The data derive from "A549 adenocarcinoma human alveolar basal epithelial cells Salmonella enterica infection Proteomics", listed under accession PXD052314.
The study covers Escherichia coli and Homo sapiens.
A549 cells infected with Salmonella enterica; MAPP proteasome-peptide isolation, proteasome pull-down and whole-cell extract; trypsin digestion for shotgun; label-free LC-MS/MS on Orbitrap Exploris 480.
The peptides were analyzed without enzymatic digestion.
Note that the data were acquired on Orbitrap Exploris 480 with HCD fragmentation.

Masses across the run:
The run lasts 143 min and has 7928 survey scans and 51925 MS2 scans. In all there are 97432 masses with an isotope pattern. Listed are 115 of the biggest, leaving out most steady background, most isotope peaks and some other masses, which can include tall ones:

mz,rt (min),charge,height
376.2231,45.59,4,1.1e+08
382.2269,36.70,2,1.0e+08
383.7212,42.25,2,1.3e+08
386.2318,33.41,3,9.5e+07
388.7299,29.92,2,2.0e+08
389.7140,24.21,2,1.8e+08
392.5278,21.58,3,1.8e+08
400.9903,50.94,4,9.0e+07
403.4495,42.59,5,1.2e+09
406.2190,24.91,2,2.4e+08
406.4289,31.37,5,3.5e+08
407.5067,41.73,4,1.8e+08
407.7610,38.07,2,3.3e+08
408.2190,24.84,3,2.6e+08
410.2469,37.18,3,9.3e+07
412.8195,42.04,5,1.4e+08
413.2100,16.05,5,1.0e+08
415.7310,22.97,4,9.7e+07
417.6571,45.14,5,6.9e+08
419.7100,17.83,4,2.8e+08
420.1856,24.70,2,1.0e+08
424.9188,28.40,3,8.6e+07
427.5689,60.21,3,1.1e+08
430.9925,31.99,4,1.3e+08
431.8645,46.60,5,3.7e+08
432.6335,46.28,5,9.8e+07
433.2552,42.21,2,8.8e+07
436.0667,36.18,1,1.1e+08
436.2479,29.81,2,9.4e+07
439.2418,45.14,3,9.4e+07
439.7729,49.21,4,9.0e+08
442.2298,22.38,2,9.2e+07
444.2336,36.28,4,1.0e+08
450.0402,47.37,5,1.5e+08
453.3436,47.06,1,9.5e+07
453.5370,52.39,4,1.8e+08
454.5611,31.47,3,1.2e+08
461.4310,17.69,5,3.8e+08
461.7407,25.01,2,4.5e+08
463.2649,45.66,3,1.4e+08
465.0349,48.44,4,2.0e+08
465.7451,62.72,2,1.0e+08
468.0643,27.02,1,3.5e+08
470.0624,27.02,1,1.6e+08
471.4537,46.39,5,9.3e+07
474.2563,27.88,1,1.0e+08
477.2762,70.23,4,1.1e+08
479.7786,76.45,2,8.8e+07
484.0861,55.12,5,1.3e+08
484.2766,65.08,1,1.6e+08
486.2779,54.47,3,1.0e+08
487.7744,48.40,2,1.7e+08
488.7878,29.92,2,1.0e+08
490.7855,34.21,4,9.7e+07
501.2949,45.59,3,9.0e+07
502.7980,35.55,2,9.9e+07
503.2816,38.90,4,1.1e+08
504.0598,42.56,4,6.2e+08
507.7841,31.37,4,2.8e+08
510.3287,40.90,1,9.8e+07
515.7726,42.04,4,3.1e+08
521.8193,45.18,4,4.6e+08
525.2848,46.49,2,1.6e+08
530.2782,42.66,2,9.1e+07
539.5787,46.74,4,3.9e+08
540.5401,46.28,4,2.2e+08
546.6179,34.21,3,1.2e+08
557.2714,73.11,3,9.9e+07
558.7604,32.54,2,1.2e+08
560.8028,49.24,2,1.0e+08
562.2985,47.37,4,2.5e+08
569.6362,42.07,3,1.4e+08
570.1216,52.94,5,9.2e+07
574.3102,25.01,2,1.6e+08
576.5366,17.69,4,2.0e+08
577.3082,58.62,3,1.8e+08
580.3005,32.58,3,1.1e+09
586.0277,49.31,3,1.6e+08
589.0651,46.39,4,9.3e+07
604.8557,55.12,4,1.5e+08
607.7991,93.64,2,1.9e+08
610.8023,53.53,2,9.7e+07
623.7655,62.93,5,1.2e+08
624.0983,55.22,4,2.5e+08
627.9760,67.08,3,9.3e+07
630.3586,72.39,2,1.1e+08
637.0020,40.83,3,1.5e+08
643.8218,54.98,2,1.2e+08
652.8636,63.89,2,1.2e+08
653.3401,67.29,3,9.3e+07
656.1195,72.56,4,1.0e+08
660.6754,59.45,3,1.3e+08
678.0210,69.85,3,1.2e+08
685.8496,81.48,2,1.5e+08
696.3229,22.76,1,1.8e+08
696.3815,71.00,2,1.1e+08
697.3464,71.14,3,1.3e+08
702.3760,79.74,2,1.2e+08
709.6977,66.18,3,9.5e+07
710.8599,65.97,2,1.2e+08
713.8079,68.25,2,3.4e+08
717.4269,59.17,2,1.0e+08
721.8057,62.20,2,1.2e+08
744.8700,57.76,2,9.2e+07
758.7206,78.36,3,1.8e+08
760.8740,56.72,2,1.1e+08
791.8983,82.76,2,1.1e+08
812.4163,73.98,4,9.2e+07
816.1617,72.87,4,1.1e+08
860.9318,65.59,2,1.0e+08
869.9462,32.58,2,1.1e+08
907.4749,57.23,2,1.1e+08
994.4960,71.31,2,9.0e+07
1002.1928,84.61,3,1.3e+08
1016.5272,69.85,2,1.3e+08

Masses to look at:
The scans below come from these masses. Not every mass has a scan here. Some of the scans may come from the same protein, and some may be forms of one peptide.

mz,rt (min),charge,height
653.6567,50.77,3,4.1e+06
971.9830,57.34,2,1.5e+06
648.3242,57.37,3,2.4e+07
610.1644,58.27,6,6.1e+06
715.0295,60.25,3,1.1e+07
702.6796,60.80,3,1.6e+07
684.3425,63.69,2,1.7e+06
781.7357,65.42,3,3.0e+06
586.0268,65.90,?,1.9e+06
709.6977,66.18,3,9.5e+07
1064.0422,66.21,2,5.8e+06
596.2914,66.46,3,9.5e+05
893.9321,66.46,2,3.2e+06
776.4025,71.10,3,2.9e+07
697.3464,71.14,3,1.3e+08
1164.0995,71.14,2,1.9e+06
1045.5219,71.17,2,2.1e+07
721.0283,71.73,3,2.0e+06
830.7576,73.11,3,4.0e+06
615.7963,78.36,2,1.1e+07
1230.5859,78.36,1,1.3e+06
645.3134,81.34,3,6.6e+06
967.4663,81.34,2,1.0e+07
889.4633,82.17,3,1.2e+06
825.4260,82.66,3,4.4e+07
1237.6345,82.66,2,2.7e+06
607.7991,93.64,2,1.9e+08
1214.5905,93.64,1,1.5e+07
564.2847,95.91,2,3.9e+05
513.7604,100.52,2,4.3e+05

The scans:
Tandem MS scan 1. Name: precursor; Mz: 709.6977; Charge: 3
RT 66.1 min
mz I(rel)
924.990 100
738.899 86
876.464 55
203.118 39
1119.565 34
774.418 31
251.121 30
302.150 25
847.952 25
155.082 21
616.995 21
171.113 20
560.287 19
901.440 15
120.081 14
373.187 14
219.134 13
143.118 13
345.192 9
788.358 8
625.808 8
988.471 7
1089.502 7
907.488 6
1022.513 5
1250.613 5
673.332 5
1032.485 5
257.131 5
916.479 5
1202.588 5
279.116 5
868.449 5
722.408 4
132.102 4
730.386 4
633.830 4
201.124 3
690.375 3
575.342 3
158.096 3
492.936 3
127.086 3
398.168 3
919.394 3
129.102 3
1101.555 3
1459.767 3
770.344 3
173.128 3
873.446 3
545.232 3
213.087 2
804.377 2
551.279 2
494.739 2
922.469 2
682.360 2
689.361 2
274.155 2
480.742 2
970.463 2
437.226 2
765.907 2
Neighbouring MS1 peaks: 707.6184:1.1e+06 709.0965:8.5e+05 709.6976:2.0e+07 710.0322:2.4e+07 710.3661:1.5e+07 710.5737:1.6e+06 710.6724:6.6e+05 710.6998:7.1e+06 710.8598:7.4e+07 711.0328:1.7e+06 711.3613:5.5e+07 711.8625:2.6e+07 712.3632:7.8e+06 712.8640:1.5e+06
Annotation:
y17++ 924.99
y13++ 738.90
y16++ 876.46
y14++ 774.42
a2+ 251.12
int PGF 302.15
y15++ 847.95
int PG 155.08
y17+++ 617.00
imm F 120.08
int PGFA 373.19
y17-NH3++ 916.48
b2+ 279.12
y1+ 132.10
y13-NH3++ 730.39
y11++ 633.83
y12++ 690.38
int PG-CO 127.09
y13-NH3+ 1459.77
y8+ 922.47
y14-NH3++ 765.91
Sequence: FMPGFAPLTSRGSQQYRAL
Match confidence: 0.99
From: Tubulin beta chain (TUBB, P07437) (or a close relative)

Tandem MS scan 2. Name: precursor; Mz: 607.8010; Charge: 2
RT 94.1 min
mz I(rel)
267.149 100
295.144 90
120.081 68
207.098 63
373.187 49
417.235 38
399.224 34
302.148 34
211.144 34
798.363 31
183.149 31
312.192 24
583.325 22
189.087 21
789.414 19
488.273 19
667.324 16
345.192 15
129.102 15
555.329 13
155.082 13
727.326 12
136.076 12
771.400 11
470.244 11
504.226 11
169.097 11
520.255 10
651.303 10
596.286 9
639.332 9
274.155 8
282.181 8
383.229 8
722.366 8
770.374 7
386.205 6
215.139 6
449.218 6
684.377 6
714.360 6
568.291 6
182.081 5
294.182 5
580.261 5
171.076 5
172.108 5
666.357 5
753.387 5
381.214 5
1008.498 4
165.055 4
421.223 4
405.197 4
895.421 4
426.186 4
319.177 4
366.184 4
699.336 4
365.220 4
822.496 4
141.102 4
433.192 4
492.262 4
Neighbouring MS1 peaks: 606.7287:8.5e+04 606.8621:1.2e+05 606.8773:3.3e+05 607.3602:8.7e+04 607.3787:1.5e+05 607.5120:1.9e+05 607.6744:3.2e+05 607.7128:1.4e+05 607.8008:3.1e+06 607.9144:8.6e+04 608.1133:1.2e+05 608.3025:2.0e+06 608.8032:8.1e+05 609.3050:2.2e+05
Annotation:
a2+ 267.15
b2+ 295.14
imm F 120.08
y2+ 207.10
int PGFA 373.19
y4+ 417.24
y4-H2O+ 399.22
int PGF 302.15
int PL 211.14
b7+ 798.36
int PL-CO 183.15
int PLT 312.19
int PGFAPL 583.33
y2-H2O+ 189.09
y8+ 789.41
y5+ 488.27
int PG 155.08
b6+ 727.33
y8-H2O+ 771.40
int PGFAP 470.24
int AP 169.10
int APL 282.18
int APLT 383.23
a7+ 770.37
int LT 215.14
int PLT-H2O 294.18
b5+ 580.26
b9+ 1008.50
b8+ 895.42
b3+ 426.19
a6+ 699.34
int AP-CO 141.10
int FMPG 433.19
Sequence: FFMPGFAPLTS
Match confidence: 0.99
From: Tubulin beta chain (TUBB, P07437) (or a close relative)

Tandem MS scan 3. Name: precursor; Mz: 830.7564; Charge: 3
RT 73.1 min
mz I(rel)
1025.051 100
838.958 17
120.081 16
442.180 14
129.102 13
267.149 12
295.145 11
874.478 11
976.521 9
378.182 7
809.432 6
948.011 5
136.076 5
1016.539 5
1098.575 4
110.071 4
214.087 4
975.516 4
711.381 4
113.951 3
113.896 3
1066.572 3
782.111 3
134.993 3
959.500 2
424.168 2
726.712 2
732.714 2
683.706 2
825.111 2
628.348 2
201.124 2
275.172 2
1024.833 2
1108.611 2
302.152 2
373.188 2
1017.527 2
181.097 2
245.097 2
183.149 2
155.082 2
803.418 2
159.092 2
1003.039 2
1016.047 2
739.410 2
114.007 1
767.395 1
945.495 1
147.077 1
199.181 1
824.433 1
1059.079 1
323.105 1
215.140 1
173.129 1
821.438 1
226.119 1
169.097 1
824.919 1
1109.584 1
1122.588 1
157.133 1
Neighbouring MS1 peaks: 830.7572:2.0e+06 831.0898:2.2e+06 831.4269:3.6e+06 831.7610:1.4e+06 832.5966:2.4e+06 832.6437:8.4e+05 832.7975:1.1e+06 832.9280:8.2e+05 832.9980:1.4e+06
Annotation:
y19++ 1025.05
y15++ 838.96
imm F 120.08
b3+ 442.18
a2+ 267.15
b2+ 295.15
y16++ 874.48
y18++ 976.52
b3-CH4SO+ 378.18
y17++ 948.01
imm Y 136.08
y19-NH3++ 1016.54
y20++ 1098.58
y20-CH4SO++ 1066.57
b3-H2O+ 424.17
y20+++ 732.71
y19+++ 683.71
y2-H2O+ 201.12
int PGF 302.15
int PGFA 373.19
int M(ox)P 245.10
int PG 155.08
y19-H2O++ 1016.05
int LT 215.14
int AP 169.10
y10+ 1122.59
Sequence: FFM(ox)PGFAPLTSRGSQQYRALTV
Match confidence: 0.90
From: Tubulin beta chain (TUBB, P07437) (or a close relative)

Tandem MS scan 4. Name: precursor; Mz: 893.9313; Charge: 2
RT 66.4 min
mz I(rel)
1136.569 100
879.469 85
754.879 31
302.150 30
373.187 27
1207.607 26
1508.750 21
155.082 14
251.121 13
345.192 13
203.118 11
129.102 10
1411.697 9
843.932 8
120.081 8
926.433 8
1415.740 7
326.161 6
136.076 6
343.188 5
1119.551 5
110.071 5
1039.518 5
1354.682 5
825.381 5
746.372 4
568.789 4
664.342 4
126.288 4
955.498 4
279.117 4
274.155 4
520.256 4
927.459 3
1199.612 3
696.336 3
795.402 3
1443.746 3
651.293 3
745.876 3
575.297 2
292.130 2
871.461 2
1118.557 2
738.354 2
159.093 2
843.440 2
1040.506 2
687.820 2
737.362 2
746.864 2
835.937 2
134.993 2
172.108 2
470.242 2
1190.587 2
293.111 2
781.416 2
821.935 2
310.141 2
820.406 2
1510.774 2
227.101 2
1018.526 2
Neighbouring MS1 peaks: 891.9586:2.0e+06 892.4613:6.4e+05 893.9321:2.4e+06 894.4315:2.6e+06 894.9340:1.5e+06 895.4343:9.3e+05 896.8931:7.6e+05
Compared with scan 1, the neutral mass is about 340.22 Da lighter. Recurring here: that scan's b2+. Moved by the same mass, divided by the ion's charge: that scan's y13++ to 568.79 (y10++ here), y17++ to 754.88 (y14++ here).
Annotation:
y10+ 1136.57
y14++ 754.88
int PGF 302.15
int PGFA 373.19
y11+ 1207.61
y14+ 1508.75
int PG 155.08
a2+ 251.12
y13+ 1411.70
imm F 120.08
y8+ 926.43
imm Y 136.08
y10-NH3+ 1119.55
y9+ 1039.52
y12+ 1354.68
y7+ 825.38
y14-NH3++ 746.37
y10++ 568.79
b2+ 279.12
b6+ 651.29
y14-H2O++ 745.88
y2-H2O+ 292.13
y10-H2O+ 1118.56
y6+ 738.35
int PGFAP 470.24
y11-NH3+ 1190.59
y2-NH3+ 293.11
y2+ 310.14
y15++ 820.41
Sequence: FMPGFAPLTSRGSQQY
Match confidence: 0.99
From: Tubulin beta chain (TUBB, P07437) (or a close relative)

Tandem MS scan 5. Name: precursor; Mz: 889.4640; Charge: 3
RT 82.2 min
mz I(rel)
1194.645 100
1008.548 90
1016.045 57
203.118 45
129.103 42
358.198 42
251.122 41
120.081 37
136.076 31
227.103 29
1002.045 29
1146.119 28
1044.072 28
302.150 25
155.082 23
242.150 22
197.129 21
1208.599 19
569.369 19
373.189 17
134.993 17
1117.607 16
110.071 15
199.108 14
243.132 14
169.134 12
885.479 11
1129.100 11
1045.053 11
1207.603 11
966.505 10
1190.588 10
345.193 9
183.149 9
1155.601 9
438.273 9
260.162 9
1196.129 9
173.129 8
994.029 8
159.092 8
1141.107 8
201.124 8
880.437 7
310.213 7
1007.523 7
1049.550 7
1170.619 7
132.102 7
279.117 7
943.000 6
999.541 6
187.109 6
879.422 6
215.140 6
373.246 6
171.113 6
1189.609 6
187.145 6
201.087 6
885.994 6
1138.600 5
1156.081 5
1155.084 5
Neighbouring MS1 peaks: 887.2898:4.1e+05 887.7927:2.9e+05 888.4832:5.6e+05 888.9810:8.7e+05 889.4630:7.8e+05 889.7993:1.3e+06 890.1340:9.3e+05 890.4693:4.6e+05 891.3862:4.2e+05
Compared with scan 1, the neutral mass is about 539.30 Da heavier. Recurring here: scan 1's b2+ and y1+. Moved by the same mass, divided by the ion's charge: scan 1's y13++ to 1008.55 (y18++ here), y14++ to 1044.07 (y19++ here), y15++ to 1117.61 (y20++ here), y16++ to 1146.12 (y21++ here), y17++ to 1194.65 (y22++ here).
Annotation:
y22++ 1194.65
y18++ 1008.55
y3+ 358.20
a2+ 251.12
imm F 120.08
imm Y 136.08
int PE 227.10
y21++ 1146.12
y19++ 1044.07
int PGF 302.15
int PG 155.08
int VP 197.13
int PGFA 373.19
y20++ 1117.61
int PE-CO 199.11
y2-H2O+ 243.13
int VP-CO 169.13
int TV-CO 173.13
int TV 201.12
y1+ 132.10
b2+ 279.12
y18-H2O++ 999.54
int LT 215.14
int LT-CO 187.15
b21++ 1155.08
Sequence: FMPGFAPLTSRGSQQYRALTVPEL
Match confidence: 0.90
From: Tubulin beta chain (TUBB, P07437) (or a close relative)

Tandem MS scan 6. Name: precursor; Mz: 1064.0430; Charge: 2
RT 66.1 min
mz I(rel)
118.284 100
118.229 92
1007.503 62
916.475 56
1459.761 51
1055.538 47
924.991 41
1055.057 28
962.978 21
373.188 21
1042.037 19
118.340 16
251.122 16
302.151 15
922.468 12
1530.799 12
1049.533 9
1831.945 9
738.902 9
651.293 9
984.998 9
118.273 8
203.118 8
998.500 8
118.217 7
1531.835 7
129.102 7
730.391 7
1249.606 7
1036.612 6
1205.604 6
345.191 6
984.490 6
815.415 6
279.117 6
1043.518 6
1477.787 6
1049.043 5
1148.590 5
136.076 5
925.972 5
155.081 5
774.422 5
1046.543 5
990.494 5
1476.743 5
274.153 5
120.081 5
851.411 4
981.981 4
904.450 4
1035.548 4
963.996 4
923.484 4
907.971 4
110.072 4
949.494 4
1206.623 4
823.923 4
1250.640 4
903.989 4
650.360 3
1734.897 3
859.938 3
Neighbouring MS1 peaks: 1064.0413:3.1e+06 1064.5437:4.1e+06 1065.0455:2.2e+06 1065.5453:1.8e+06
Same neutral mass as scan 1, in a different charge state and at about the same time. The peaks in common include that scan's b2+, y8+, y13++, y14++ and y17++.
Annotation:
y17-NH3++ 916.48
y13-NH3+ 1459.76
precursor-NH3++ 1055.54
y17++ 924.99
precursor-H2O++ 1055.06
b17++ 962.98
int PGFA 373.19
a2+ 251.12
int PGF 302.15
y8+ 922.47
y14-NH3+ 1530.80
b10+ 1049.53
y17-NH3+ 1831.95
y13++ 738.90
b6+ 651.29
b18++ 998.50
y13-NH3++ 730.39
y11-NH3+ 1249.61
b11+ 1205.60
int TSR 345.19
b2+ 279.12
y10-NH3+ 1148.59
imm Y 136.08
int PG 155.08
y14++ 774.42
y18++ 990.49
imm F 120.08
y18-NH3++ 981.98
y8-H2O+ 904.45
y5+ 650.36
y16-NH3+ 1734.90
Sequence: FMPGFAPLTSRGSQQYRAL
Match confidence: 0.99
From: Tubulin beta chain (TUBB, P07437) (or a close relative)

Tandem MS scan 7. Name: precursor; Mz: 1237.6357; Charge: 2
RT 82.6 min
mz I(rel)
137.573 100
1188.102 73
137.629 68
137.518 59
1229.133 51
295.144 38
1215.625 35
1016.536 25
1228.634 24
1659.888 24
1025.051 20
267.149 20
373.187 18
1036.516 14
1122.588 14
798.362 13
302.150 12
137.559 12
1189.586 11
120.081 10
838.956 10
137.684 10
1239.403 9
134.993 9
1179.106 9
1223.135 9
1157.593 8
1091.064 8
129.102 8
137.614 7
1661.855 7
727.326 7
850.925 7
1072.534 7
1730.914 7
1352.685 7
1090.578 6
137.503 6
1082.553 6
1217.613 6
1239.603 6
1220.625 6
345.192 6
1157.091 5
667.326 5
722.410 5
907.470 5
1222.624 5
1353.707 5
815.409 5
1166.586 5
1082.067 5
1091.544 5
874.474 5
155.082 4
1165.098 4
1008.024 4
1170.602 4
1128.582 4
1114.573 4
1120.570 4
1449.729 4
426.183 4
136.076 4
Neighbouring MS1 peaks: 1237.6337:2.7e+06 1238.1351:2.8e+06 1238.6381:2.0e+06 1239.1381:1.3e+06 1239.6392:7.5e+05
Relative to scan 3, the neutral mass is about 15.99 Da lighter. The peaks in common include scan 3's b2+, y10+, y15++, y16++ and y19++. Moved by the same mass, divided by the ion's charge: that scan's b3+ to 426.18, y20++ to 1090.58.
Annotation:
precursor-NH3++ 1229.13
b2+ 295.14
y19-NH3++ 1016.54
precursor-H2O++ 1228.63
y15-NH3+ 1659.89
y19++ 1025.05
a2+ 267.15
int PGFA 373.19
b18++ 1036.52
y10+ 1122.59
b7+ 798.36
int PGF 302.15
imm F 120.08
y15++ 838.96
b21++ 1179.11
b6+ 727.33
y16-NH3+ 1730.91
b12+ 1352.69
y20++ 1090.58
y6+ 722.41
y20-NH3++ 1082.07
b10-H2O+ 1091.54
y16++ 874.47
b21-NH3++ 1170.60
b20++ 1128.58
y13-NH3+ 1449.73
b3+ 426.18
imm Y 136.08
Sequence: FFMPGFAPLTSRGSQQYRALTV
Match confidence: 0.90
From: Tubulin beta chain (TUBB, P07437) (or a close relative)

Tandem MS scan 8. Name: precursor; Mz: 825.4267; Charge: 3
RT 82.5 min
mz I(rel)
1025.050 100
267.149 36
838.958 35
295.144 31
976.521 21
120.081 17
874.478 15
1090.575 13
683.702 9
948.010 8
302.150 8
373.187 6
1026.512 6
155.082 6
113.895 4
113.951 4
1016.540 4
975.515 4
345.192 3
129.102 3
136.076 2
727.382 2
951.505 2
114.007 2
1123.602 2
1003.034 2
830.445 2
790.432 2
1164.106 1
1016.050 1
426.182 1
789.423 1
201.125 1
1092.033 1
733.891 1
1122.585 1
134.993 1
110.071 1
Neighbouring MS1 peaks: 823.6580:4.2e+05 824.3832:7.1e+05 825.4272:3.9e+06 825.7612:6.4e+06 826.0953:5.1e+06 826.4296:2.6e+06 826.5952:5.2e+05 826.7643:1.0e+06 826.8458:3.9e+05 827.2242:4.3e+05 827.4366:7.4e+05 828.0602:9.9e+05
The same neutral mass as scan 7, at another charge and at about the same time. Shared peaks include that scan's b2+, b3+, y10+, y15++, y16++, y19++ and y20++.
Annotation:
y19++ 1025.05
a2+ 267.15
y15++ 838.96
b2+ 295.14
y18++ 976.52
imm F 120.08
y16++ 874.48
y20++ 1090.58
y19+++ 683.70
y17++ 948.01
int PGF 302.15
int PGFA 373.19
int PG 155.08
y19-NH3++ 1016.54
imm Y 136.08
y20+++ 727.38
y15-NH3++ 830.45
y14++ 790.43
y21++ 1164.11
y19-H2O++ 1016.05
b3+ 426.18
y2-H2O+ 201.13
y13++ 733.89
y10+ 1122.59
Sequence: FFMPGFAPLTSRGSQQYRALTV
Match confidence: 0.90
From: Tubulin beta chain (TUBB, P07437) (or a close relative)

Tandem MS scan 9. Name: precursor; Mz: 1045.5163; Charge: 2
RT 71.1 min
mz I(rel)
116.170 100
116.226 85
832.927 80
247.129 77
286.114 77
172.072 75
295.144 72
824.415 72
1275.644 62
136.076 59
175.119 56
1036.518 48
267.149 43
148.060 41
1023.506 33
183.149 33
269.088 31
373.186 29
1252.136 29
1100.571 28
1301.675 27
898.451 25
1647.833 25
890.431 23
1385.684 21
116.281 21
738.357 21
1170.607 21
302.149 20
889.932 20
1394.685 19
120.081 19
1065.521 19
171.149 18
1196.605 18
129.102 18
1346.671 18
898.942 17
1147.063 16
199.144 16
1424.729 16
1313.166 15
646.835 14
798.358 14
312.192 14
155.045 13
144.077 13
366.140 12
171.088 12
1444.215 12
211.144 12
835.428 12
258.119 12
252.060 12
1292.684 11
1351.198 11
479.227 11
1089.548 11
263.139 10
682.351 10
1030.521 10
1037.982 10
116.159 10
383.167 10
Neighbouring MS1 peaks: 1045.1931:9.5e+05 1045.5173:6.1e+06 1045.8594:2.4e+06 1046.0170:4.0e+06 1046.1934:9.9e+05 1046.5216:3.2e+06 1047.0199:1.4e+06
Against scan 7, this peptide measures about 384.24 Da lighter. The peaks in common include that scan's b2+ and b7+. Moved by the same mass, divided by the ion's charge: scan 7's y10+ to 738.36 (y6+ here), y15++ to 646.84 (y11++ here), y16++ to 682.35 (y12++ here), y19++ to 832.93 (y15++ here), y20++ to 898.45 (y16++ here).
Annotation:
y15++ 832.93
b2+ 295.14
y15-NH3++ 824.42
y11-NH3+ 1275.64
imm Y 136.08
y1+ 175.12
precursor-H2O++ 1036.52
a2+ 267.15
int PGFA 373.19
y16++ 898.45
y15-NH3+ 1647.83
y16-NH3++ iso1 890.43
y6+ 738.36
int PGF 302.15
y16-NH3++ 889.93
imm F 120.08
y9-NH3+ 1065.52
y12-NH3+ 1346.67
y11++ 646.84
b7+ 798.36
int PLT 312.19
y11+ 1292.68
y12++ 682.35
Sequence: FFMPGFAPLTSRGSQQYR
Match confidence: 0.90
From: Tubulin beta chain (TUBB, P07437) (or a close relative)

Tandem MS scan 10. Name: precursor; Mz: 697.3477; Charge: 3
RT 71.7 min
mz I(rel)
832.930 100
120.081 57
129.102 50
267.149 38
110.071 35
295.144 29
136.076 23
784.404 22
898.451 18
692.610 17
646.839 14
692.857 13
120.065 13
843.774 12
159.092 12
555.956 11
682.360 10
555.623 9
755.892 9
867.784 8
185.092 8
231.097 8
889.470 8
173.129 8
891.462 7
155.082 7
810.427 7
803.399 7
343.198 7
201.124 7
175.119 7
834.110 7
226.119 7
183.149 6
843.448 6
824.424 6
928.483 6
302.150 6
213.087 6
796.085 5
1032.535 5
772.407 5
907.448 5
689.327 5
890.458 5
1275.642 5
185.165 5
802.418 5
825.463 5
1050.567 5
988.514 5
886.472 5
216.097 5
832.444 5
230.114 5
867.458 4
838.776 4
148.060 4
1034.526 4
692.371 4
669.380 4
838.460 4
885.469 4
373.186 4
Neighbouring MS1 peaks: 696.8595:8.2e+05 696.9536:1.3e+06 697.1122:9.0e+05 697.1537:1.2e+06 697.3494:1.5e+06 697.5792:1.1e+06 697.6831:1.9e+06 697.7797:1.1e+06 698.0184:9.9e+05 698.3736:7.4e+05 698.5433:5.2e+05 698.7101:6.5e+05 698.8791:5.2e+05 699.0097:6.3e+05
The same neutral mass as scan 9, at another charge. The peaks in common include scan 9's b2+, y1+, y11++, y12++, y15++ and y16++.
Annotation:
y15++ 832.93
imm F 120.08
a2+ 267.15
b2+ 295.14
imm Y 136.08
y14++ 784.40
y16++ 898.45
y11++ 646.84
y15+++ iso1 555.96
y12++ 682.36
y15+++ 555.62
y13++ 755.89
int PG 155.08
y1+ 175.12
y15-NH3++ 824.42
int PGF 302.15
y11-NH3+ 1275.64
int SQ 216.10
int PGFA 373.19
Sequence: FFMPGFAPLTSRGSQQYR
Match confidence: 0.90
From: Tubulin beta chain (TUBB, P07437) (or a close relative)

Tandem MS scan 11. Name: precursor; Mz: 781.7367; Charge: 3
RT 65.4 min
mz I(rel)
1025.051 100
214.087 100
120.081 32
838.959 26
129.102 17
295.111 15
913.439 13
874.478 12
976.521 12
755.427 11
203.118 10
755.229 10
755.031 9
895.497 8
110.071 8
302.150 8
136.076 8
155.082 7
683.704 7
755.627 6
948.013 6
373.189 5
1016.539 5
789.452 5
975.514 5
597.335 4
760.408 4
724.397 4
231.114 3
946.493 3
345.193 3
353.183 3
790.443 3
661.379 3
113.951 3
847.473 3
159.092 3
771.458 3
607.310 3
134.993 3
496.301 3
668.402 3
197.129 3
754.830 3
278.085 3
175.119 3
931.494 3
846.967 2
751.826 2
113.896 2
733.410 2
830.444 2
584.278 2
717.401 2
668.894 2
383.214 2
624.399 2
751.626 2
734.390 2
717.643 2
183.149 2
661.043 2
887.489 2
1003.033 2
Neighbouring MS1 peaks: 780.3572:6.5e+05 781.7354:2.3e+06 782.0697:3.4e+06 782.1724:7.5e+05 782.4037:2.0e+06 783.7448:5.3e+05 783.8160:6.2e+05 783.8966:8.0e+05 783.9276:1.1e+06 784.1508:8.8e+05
Relative to scan 3, this peptide measures about 147.06 Da lighter. The peaks in common include that scan's y15++, y16++, y17++, y18++, y19++ and y19+++.
Annotation:
y19++ 1025.05
imm F 120.08
y15++ 838.96
b2+ 295.11
y16++ 874.48
y18++ 976.52
int PGF 302.15
imm Y 136.08
int PG 155.08
y19+++ 683.70
y17++ 948.01
int PGFA 373.19
y19-NH3++ 1016.54
precursor-CH4SO+++ 760.41
b2-CH4SO+ 231.11
y15-NH3++ 830.44
Sequence: FM(ox)PGFAPLTSRGSQQYRALTV
Match confidence: 0.90
From: Tubulin beta chain (TUBB, P07437) (or a close relative)

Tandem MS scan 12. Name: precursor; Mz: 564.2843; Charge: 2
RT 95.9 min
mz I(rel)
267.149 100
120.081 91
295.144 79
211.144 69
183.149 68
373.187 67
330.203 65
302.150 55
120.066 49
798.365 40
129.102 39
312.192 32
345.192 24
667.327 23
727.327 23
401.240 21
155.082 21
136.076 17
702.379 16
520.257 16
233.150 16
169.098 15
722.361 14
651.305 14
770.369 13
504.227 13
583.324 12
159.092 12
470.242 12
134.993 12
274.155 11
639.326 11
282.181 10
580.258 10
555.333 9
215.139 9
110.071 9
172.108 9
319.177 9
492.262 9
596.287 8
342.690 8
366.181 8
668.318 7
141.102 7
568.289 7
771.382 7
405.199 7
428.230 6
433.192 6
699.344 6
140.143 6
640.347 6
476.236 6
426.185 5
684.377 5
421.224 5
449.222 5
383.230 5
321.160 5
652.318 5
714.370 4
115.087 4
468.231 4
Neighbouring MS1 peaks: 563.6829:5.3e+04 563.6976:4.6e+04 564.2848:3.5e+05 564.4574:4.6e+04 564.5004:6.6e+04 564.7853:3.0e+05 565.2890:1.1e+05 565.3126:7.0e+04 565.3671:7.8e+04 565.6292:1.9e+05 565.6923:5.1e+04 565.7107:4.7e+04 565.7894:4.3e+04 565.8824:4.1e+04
Relative to scan 2, the neutral mass is about 87.03 Da lighter. Recurring here: that scan's b2+, b3+, b5+, b6+ and b7+. Moved by the same mass: that scan's y2+ to 120.07 (y1+ here), y4+ to 330.20 (y3+ here), y5+ to 401.24 (y4+ here), y8+ to 702.38 (y7+ here).
Annotation:
a2+ 267.15
imm F 120.08
b2+ 295.14
int PL 211.14
int PL-CO 183.15
int PGFA 373.19
y3+ 330.20
int PGF 302.15
y1+ 120.07
b7+ 798.37
y3-H2O+ 312.19
b6+ 727.33
y4+ 401.24
int PG 155.08
y7+ 702.38
y2+ 233.15
int AP 169.10
a7+ 770.37
int PGFAPL 583.32
int PGFAP 470.24
int APL 282.18
b5+ 580.26
y2-H2O+ 215.14
int AP-CO 141.10
int FMPG 433.19
b3+ 426.19
y7-H2O+ 684.38
y4-H2O+ 383.23
Sequence: FFMPGFAPLT
Match confidence: 0.99
From: Tubulin beta chain (TUBB, P07437) (or a close relative)

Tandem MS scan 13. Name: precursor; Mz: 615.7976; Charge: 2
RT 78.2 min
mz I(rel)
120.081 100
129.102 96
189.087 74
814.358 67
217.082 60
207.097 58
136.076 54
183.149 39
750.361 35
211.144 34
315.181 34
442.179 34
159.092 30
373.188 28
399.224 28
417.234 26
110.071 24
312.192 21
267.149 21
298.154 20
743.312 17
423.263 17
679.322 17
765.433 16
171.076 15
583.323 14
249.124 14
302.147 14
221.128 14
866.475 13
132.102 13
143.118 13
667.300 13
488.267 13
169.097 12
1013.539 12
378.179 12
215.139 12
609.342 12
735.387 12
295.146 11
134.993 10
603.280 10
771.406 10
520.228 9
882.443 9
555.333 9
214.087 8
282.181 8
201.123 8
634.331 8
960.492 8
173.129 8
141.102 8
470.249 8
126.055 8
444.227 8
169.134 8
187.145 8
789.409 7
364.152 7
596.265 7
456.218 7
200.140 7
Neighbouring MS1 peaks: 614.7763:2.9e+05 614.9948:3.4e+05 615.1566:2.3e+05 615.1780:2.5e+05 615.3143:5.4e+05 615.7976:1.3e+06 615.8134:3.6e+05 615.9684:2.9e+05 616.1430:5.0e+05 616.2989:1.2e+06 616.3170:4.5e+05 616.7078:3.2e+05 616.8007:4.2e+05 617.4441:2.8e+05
Relative to scan 2, this peptide measures about 15.99 Da heavier. Recurring here: that scan's b2+, y2+, y4+, y5+ and y8+. Moved by the same mass: that scan's b3+ to 442.18, b5+ to 596.27, b6+ to 743.31, b7+ to 814.36.
Annotation:
imm F 120.08
y2-H2O+ 189.09
b7+ 814.36
y2+ 207.10
b7-CH4SO+ 750.36
b3+ 442.18
int PGFA 373.19
y4-H2O+ 399.22
y4+ 417.23
int PLT 312.19
a2+ 267.15
b6+ 743.31
b6-CH4SO+ 679.32
int PGFAPL 583.32
int PGF 302.15
y5+ 488.27
b3-CH4SO+ 378.18
b2+ 295.15
y8-H2O+ 771.41
int APL 282.18
b9-CH4SO+ 960.49
y8+ 789.41
b5+ 596.27
Sequence: FFM(ox)PGFAPLTS
Match confidence: 0.99
From: Tubulin beta chain (TUBB, P07437) (or a close relative)

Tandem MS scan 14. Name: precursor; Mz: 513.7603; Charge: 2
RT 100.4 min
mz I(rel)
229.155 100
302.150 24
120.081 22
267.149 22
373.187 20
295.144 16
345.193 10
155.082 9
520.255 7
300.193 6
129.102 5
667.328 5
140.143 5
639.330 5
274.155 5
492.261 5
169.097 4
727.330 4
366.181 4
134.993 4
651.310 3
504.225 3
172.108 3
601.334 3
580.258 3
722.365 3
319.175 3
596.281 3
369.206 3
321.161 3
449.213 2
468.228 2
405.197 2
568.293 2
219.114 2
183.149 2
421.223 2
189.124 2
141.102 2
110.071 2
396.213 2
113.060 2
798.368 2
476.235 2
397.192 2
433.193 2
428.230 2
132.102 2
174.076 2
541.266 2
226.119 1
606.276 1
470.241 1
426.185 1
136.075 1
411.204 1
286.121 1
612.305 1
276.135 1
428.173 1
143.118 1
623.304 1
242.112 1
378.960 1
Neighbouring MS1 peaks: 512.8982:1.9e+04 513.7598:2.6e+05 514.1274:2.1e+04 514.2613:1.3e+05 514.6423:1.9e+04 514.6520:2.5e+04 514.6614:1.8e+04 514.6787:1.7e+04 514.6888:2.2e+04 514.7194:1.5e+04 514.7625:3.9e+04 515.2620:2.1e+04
Against scan 12, this peptide measures about 101.05 Da lighter. Shared peaks include that scan's b2+, b3+, b5+, b6+ and b7+. Moved by the same mass: scan 12's y2+ to 132.10 (y1+ here), y3+ to 229.16 (y2+ here), y4+ to 300.19 (y3+ here), y7+ to 601.33 (y6+ here).
Annotation:
y2+ 229.16
int PGF 302.15
imm F 120.08
a2+ 267.15
int PGFA 373.19
b2+ 295.14
int PG 155.08
y3+ 300.19
int AP 169.10
b6+ 727.33
y6+ 601.33
b5+ 580.26
int FA 219.11
int AP-CO 141.10
b7+ 798.37
int FMPG 433.19
y1+ 132.10
int PGFAP 470.24
b3+ 426.19
int MPG 286.12
int GFA 276.14
Sequence: FFMPGFAPL
Match confidence: 0.99
From: Tubulin beta chain (TUBB, P07437) (or a close relative)

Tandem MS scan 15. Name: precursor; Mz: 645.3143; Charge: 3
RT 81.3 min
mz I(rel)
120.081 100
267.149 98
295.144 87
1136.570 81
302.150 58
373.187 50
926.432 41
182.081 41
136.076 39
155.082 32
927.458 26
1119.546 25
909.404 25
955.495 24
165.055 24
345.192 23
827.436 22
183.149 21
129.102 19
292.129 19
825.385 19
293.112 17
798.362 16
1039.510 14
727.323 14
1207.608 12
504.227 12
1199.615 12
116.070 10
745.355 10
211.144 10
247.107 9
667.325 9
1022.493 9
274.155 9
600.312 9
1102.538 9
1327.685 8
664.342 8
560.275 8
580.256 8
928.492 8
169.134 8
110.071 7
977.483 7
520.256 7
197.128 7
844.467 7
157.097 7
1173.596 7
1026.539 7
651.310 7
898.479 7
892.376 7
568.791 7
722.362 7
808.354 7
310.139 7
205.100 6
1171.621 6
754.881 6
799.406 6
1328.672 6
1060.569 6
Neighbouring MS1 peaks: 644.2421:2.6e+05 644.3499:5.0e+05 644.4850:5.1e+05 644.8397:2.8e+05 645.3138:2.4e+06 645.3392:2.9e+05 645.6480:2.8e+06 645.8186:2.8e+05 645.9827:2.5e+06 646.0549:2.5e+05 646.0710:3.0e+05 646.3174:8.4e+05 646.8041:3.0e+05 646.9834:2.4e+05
Against scan 4, this peptide measures about 147.07 Da heavier. The peaks in common include scan 4's y2+, y7+, y8+, y9+, y10+, y10++, y11+ and y14++. Shifted by that mass: that scan's b6+ to 798.36 (b7+ here).
Annotation:
imm F 120.08
a2+ 267.15
b2+ 295.14
y10+ 1136.57
int PGF 302.15
int PGFA 373.19
y8+ 926.43
y1+ 182.08
imm Y 136.08
int PG 155.08
y10-NH3+ 1119.55
y8-NH3+ 909.40
int PL-CO 183.15
y2-H2O+ 292.13
y7+ 825.39
y2-NH3+ 293.11
b7+ 798.36
y9+ 1039.51
b6+ 727.32
y11+ 1207.61
int PL 211.14
y9-NH3+ 1022.49
y10-NH3++ 560.28
b5+ 580.26
y9++ 520.26
y10++ 568.79
y7-NH3+ 808.35
y2+ 310.14
y14++ 754.88
Sequence: FFMPGFAPLTSRGSQQY
Match confidence: 0.99
From: Tubulin beta chain (TUBB, P07437) (or a close relative)

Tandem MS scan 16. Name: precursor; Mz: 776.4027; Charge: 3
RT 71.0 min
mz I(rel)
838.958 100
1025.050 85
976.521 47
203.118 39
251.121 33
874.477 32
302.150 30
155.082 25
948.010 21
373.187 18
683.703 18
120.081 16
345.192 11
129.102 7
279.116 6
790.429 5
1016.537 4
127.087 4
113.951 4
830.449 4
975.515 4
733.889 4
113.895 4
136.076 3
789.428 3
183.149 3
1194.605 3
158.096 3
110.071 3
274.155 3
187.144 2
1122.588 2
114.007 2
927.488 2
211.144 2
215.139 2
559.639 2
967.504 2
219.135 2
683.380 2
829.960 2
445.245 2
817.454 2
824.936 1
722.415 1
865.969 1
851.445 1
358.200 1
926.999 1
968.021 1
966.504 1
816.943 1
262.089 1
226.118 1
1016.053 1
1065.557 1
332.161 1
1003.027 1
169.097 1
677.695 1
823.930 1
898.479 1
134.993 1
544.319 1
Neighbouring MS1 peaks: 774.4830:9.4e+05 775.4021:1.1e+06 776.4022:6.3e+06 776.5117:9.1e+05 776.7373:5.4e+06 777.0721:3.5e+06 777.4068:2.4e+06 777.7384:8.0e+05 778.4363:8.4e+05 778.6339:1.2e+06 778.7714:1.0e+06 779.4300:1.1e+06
Compared with scan 11, this peptide measures about 16.00 Da lighter. Recurring here: scan 11's y15++, y16++, y17++, y18++, y19++ and y19+++. Moved by the same mass: that scan's b2+ to 279.12.
Annotation:
y15++ 838.96
y19++ 1025.05
y18++ 976.52
a2+ 251.12
y16++ 874.48
int PGF 302.15
int PG 155.08
y17++ 948.01
int PGFA 373.19
y19+++ 683.70
imm F 120.08
b2+ 279.12
y14++ 790.43
y19-NH3++ 1016.54
int PG-CO 127.09
y15-NH3++ 830.45
y13++ 733.89
imm Y 136.08
int PL-CO 183.15
int LT-CO 187.14
y10+ 1122.59
int PL 211.14
int LT 215.14
y2+ 219.14
y15-H2O++ 829.96
y6+ 722.42
y16-NH3++ 865.97
int AP 169.10
Sequence: FMPGFAPLTSRGSQQYRALTV
Match confidence: 0.99
From: Tubulin beta chain (TUBB, P07437) (or a close relative)

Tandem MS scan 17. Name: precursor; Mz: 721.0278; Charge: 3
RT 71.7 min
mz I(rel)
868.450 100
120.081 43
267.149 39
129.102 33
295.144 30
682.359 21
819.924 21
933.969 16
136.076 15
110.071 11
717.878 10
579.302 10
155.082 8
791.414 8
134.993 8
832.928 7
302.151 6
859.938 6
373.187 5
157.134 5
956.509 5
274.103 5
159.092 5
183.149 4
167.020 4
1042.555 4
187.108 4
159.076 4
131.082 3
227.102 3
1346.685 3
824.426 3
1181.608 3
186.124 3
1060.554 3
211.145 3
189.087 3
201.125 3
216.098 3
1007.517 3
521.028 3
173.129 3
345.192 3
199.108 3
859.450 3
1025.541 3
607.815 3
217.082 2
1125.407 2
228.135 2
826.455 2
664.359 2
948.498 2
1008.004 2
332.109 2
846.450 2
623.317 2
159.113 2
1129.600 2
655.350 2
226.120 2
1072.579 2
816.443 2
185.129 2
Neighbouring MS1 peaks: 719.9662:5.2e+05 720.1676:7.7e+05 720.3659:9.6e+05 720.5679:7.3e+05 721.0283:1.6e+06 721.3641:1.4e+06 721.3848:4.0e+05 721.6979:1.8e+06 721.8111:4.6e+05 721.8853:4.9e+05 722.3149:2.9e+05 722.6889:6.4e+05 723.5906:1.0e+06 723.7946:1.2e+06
Against scan 10, the neutral mass is about 71.04 Da heavier. Recurring here: scan 10's b2+. Moved by the same mass, divided by the ion's charge: that scan's y11++ to 682.36 (y12++ here), y12++ to 717.88 (y13++ here), y13++ to 791.41 (y14++ here), y14++ to 819.92 (y15++ here), y15++ to 868.45 (y16++ here).
Annotation:
y16++ 868.45
imm F 120.08
a2+ 267.15
b2+ 295.14
y12++ 682.36
y15++ 819.92
y17++ 933.97
imm Y 136.08
y13++ 717.88
y16+++ 579.30
int PG 155.08
y14++ 791.41
int PGF 302.15
y16-NH3++ 859.94
int PGFA 373.19
int PL-CO 183.15
y12-NH3+ 1346.69
int PL 211.15
int TS 189.09
int SQ 216.10
int TSR 345.19
y16-H2O++ 859.45
Sequence: FFMPGFAPLTSRGSQQYRA
Match confidence: 0.90
From: Tubulin beta chain (TUBB, P07437) (or a close relative)

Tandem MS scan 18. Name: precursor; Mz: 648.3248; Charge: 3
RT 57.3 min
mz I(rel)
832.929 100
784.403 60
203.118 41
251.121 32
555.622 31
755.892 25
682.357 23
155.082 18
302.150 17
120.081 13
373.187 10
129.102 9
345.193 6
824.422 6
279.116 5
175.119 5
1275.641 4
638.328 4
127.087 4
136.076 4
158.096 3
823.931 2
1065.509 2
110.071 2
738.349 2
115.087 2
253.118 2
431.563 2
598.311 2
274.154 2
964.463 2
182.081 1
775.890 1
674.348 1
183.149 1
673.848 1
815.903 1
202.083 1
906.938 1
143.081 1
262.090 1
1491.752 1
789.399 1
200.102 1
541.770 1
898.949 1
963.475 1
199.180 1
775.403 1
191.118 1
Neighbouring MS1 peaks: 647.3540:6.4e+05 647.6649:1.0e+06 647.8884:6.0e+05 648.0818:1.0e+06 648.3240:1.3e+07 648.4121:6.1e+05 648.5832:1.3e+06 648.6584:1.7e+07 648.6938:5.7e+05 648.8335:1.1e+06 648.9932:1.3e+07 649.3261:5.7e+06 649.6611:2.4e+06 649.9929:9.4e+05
Against scan 9, the neutral mass is about 147.07 Da lighter. The peaks in common include that scan's y1+, y6+, y12++ and y15++.
Annotation:
y15++ 832.93
y14++ 784.40
a2+ 251.12
y15+++ 555.62
y13++ 755.89
y12++ 682.36
int PG 155.08
int PGF 302.15
imm F 120.08
int PGFA 373.19
y15-NH3++ 824.42
b2+ 279.12
y1+ 175.12
y11-NH3+ 1275.64
y11-NH3++ 638.33
int PG-CO 127.09
imm Y 136.08
y15-H2O++ 823.93
y9-NH3+ 1065.51
y6+ 738.35
y10++ 598.31
y8-NH3+ 964.46
y14-NH3++ 775.89
y12-NH3++ iso1 674.35
y12-NH3++ 673.85
y9++ 541.77
y8-H2O+ 963.48
y14-H2O++ 775.40
Sequence: FMPGFAPLTSRGSQQYR
Match confidence: 0.99
From: Tubulin beta chain (TUBB, P07437) (or a close relative)

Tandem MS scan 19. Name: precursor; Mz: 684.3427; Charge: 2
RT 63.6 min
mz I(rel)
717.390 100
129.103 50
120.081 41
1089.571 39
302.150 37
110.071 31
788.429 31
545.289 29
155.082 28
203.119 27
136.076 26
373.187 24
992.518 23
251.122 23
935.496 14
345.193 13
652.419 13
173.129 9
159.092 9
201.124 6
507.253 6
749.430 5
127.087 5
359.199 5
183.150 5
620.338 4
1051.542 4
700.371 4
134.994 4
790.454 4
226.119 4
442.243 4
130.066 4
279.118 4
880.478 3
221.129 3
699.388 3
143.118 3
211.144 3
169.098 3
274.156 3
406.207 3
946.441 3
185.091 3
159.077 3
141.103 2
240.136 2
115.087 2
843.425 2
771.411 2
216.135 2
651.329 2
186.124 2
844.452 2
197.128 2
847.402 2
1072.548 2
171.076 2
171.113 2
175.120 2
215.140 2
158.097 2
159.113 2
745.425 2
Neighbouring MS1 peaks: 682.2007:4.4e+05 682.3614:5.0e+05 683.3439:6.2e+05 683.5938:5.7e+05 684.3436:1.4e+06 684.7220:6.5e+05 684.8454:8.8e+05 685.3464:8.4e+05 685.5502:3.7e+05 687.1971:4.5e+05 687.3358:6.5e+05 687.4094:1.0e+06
Relative to scan 4, the neutral mass is about 419.18 Da lighter. Recurring here: scan 4's b2+. Shifted by that mass, divided by the ion's charge: that scan's y7+ to 406.21 (y4+ here), y8+ to 507.25 (y5+ here), y9+ to 620.34 (y6+ here), y10+ to 717.39 (y7+ here), y10++ to 359.20 (y7++ here).
Annotation:
y7+ 717.39
imm F 120.08
y11+ 1089.57
y3-NH3+ 302.15
y8+ 788.43
y11++ 545.29
int PG 155.08
int PGFA 373.19
y10+ 992.52
a2+ 251.12
y9+ 935.50
y5+ 507.25
int PG-CO 127.09
y7++ 359.20
int PL-CO 183.15
y6+ 620.34
b2+ 279.12
int PL 211.14
int AP 169.10
y4+ 406.21
int AP-CO 141.10
b8-H2O+ 843.43
int LT-H2O 197.13
y11-NH3+ 1072.55
int LT 215.14
Sequence: FMPGFAPLTSRGS
Match confidence: 0.99
From: Tubulin beta chain (TUBB, P07437) (or a close relative)

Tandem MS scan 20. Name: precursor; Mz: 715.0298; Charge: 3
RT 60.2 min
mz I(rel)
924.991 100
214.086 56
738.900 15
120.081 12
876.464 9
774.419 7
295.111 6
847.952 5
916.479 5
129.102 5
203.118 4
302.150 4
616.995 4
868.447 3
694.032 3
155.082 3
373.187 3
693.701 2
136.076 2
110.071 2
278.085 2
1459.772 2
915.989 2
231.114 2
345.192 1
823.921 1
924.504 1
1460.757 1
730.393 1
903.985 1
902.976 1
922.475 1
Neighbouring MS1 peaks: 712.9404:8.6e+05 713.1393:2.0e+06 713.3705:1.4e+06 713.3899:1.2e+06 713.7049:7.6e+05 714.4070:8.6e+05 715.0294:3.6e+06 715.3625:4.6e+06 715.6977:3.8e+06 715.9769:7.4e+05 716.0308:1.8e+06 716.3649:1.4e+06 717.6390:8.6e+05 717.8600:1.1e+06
Against scan 6, this peptide measures about 16.00 Da heavier. Shared peaks include scan 6's y8+, y13++, y14++ and y17++. Shifted by that mass: scan 6's b2+ to 295.11.
Annotation:
y17++ 924.99
y13++ 738.90
imm F 120.08
y16++ 876.46
y14++ 774.42
b2+ 295.11
y15++ 847.95
y17-NH3++ 916.48
int PGF 302.15
y17+++ 617.00
precursor-CH4SO+++ iso1 694.03
int PG 155.08
int PGFA 373.19
precursor-CH4SO+++ 693.70
imm Y 136.08
y13-NH3+ 1459.77
y17-H2O++ 915.99
b2-CH4SO+ 231.11
y13-NH3++ 730.39
y8+ 922.48
Sequence: FM(ox)PGFAPLTSRGSQQYRAL
Match confidence: 0.90
From: Tubulin beta chain (TUBB, P07437) (or a close relative)

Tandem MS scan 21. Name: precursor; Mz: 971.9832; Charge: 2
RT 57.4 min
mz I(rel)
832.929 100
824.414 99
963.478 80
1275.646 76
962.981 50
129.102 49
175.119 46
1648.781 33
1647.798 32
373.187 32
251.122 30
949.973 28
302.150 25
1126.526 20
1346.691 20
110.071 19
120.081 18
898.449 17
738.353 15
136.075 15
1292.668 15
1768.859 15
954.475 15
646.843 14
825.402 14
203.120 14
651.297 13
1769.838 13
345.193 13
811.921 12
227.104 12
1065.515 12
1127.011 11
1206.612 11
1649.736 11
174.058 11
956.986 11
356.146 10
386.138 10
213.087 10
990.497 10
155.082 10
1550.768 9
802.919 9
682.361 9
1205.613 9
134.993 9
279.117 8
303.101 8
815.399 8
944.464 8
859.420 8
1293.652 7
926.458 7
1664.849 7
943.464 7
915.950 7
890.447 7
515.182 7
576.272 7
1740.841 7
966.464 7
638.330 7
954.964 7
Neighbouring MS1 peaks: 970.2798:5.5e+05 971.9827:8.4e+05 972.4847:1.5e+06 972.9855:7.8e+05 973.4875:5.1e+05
The same neutral mass as scan 18, in a different charge state and at about the same time. Shared peaks include scan 18's b2+, y1+, y6+, y12++ and y15++.
Annotation:
y15++ 832.93
y15-NH3++ 824.41
precursor-NH3++ 963.48
y11-NH3+ 1275.65
precursor-H2O++ 962.98
y1+ 175.12
int PGFA 373.19
a2+ 251.12
int PGF 302.15
y12-NH3+ 1346.69
imm F 120.08
y16++ 898.45
y6+ 738.35
imm Y 136.08
y11+ 1292.67
b16+ 1768.86
y11++ 646.84
b6+ 651.30
y9-NH3+ 1065.52
b11+ iso1 1206.61
int PG 155.08
y14-NH3+ 1550.77
y12++ 682.36
b11+ 1205.61
b2+ 279.12
b9-H2O+ 944.46
y15+ 1664.85
y11-NH3++ 638.33
Sequence: FMPGFAPLTSRGSQQYR
Match confidence: 0.90
From: Tubulin beta chain (TUBB, P07437) (or a close relative)

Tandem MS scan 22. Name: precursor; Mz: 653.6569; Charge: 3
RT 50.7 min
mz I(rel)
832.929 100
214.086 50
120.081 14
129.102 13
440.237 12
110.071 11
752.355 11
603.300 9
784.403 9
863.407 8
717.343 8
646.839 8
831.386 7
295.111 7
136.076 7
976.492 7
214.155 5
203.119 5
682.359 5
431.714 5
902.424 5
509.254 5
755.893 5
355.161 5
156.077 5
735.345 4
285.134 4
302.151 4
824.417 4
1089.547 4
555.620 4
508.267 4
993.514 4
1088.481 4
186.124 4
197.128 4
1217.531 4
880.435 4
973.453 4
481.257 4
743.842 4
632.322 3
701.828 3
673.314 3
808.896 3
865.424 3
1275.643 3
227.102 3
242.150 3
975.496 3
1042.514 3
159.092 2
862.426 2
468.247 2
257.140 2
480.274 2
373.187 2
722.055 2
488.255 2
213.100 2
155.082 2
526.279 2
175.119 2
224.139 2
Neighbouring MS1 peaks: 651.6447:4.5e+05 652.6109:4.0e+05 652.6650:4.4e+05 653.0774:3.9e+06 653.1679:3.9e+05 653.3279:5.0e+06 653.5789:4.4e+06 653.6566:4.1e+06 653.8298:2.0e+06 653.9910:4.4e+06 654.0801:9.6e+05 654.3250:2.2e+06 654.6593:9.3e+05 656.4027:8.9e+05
Against scan 18, this peptide measures about 16.00 Da heavier. Recurring here: scan 18's y1+, y12++, y13++, y14++, y15++ and y15+++. Shifted by that mass: scan 18's b2+ to 295.11.
Annotation:
y15++ 832.93
imm F 120.08
y14++ 784.40
y11++ 646.84
b2+ 295.11
imm Y 136.08
y12++ 682.36
y13++ 755.89
int PGF 302.15
y15-NH3++ 824.42
y15+++ 555.62
precursor-CH4SO+++ 632.32
y11-NH3+ 1275.64
int PGFA 373.19
y1+ 175.12
Sequence: FM(ox)PGFAPLTSRGSQQYR
Match confidence: 0.90
From: Tubulin beta chain (TUBB, P07437) (or a close relative)
Further peaks fit a co-eluting peptide: QLFHPEQLITGKEDAANNYARGH [z=4] - y1+ 156.08, y2+ 213.10, b2+ 242.15, y4+ 440.24, b4+ 526.28, y5+ 603.30, y6+ 717.34, y7+ 831.39, b7+ 880.44, y8+ 902.42, b8+ 993.51, y10+ 1088.48, y11+ 1217.53

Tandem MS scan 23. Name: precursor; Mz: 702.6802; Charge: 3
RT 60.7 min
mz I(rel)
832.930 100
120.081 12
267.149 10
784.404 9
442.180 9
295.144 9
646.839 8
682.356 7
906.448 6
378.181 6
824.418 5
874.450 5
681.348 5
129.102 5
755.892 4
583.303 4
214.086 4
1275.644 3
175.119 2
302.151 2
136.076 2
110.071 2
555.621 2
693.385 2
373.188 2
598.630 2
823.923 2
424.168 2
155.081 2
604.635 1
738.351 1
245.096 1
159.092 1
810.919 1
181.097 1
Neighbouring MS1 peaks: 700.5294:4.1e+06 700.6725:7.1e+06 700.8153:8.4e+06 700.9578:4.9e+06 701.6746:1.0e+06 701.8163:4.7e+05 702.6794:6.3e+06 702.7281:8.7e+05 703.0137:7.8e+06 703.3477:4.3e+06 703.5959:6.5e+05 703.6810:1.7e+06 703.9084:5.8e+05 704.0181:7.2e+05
Against scan 10, this peptide measures about 16.00 Da heavier. Shared peaks include that scan's b2+, y1+, y11++, y12++, y13++, y14++, y15++ and y15+++. Shifted by that mass, divided by the ion's charge: scan 10's y16++ to 906.45.
Annotation:
y15++ 832.93
imm F 120.08
a2+ 267.15
y14++ 784.40
b3+ 442.18
b2+ 295.14
y11++ 646.84
y12++ 682.36
y16++ 906.45
b3-CH4SO+ 378.18
y15-NH3++ 824.42
y16-CH4SO++ 874.45
precursor-CH4SO+++ 681.35
y13++ 755.89
y11-NH3+ 1275.64
y1+ 175.12
int PGF 302.15
imm Y 136.08
y15+++ 555.62
int PGFA 373.19
y15-H2O++ 823.92
b3-H2O+ 424.17
int PG 155.08
y16+++ 604.64
y6+ 738.35
int M(ox)P 245.10
Sequence: FFM(ox)PGFAPLTSRGSQQYR
Match confidence: 0.90
From: Tubulin beta chain (TUBB, P07437) (or a close relative)

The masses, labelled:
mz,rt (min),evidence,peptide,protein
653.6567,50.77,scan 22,FM(ox)PGFAPLTSRGSQQYR,TUBB (or a close relative)
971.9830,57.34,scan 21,FMPGFAPLTSRGSQQYR,TUBB (or a close relative)
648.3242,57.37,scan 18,FMPGFAPLTSRGSQQYR,TUBB (or a close relative)
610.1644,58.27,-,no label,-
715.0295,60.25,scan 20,FM(ox)PGFAPLTSRGSQQYRAL,TUBB (or a close relative)
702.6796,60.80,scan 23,FFM(ox)PGFAPLTSRGSQQYR,TUBB (or a close relative)
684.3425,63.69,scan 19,FMPGFAPLTSRGS,TUBB (or a close relative)
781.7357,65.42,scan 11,FM(ox)PGFAPLTSRGSQQYRALTV,TUBB (or a close relative)
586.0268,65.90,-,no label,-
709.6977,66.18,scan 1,FMPGFAPLTSRGSQQYRAL,TUBB (or a close relative)
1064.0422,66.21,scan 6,FMPGFAPLTSRGSQQYRAL,TUBB (or a close relative)
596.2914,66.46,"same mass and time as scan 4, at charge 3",FMPGFAPLTSRGSQQY,TUBB (or a close relative)
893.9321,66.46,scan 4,FMPGFAPLTSRGSQQY,TUBB (or a close relative)
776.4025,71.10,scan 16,FMPGFAPLTSRGSQQYRALTV,TUBB (or a close relative)
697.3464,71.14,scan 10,FFMPGFAPLTSRGSQQYR,TUBB (or a close relative)
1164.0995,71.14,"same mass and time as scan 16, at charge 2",FMPGFAPLTSRGSQQYRALTV,TUBB (or a close relative)
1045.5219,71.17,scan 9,FFMPGFAPLTSRGSQQYR,TUBB (or a close relative)
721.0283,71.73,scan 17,FFMPGFAPLTSRGSQQYRA,TUBB (or a close relative)
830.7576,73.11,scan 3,FFM(ox)PGFAPLTSRGSQQYRALTV,TUBB (or a close relative)
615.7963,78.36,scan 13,FFM(ox)PGFAPLTS,TUBB (or a close relative)
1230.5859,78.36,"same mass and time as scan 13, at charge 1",FFM(ox)PGFAPLTS,TUBB (or a close relative)
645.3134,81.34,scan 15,FFMPGFAPLTSRGSQQY,TUBB (or a close relative)
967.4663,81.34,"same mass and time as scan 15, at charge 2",FFMPGFAPLTSRGSQQY,TUBB (or a close relative)
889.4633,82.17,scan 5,FMPGFAPLTSRGSQQYRALTVPEL,TUBB (or a close relative)
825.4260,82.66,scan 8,FFMPGFAPLTSRGSQQYRALTV,TUBB (or a close relative)
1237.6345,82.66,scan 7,FFMPGFAPLTSRGSQQYRALTV,TUBB (or a close relative)
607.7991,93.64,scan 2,FFMPGFAPLTS,TUBB (or a close relative)
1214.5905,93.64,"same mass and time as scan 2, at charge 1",FFMPGFAPLTS,TUBB (or a close relative)
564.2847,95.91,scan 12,FFMPGFAPLT,TUBB (or a close relative)
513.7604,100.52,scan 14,FFMPGFAPL,TUBB (or a close relative)

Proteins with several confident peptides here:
- Scans 1, 2, 3, 4, 5, 6, 7, 8, 9, 10, 11, 12, 13, 14, 15, 16, 17, 18, 19, 20, 21, 22 and 23: 13 peptides of Tubulin beta chain (TUBB, P07437). These scans cover residues 265-289 of its 444 residues. Each could also come from a close relative.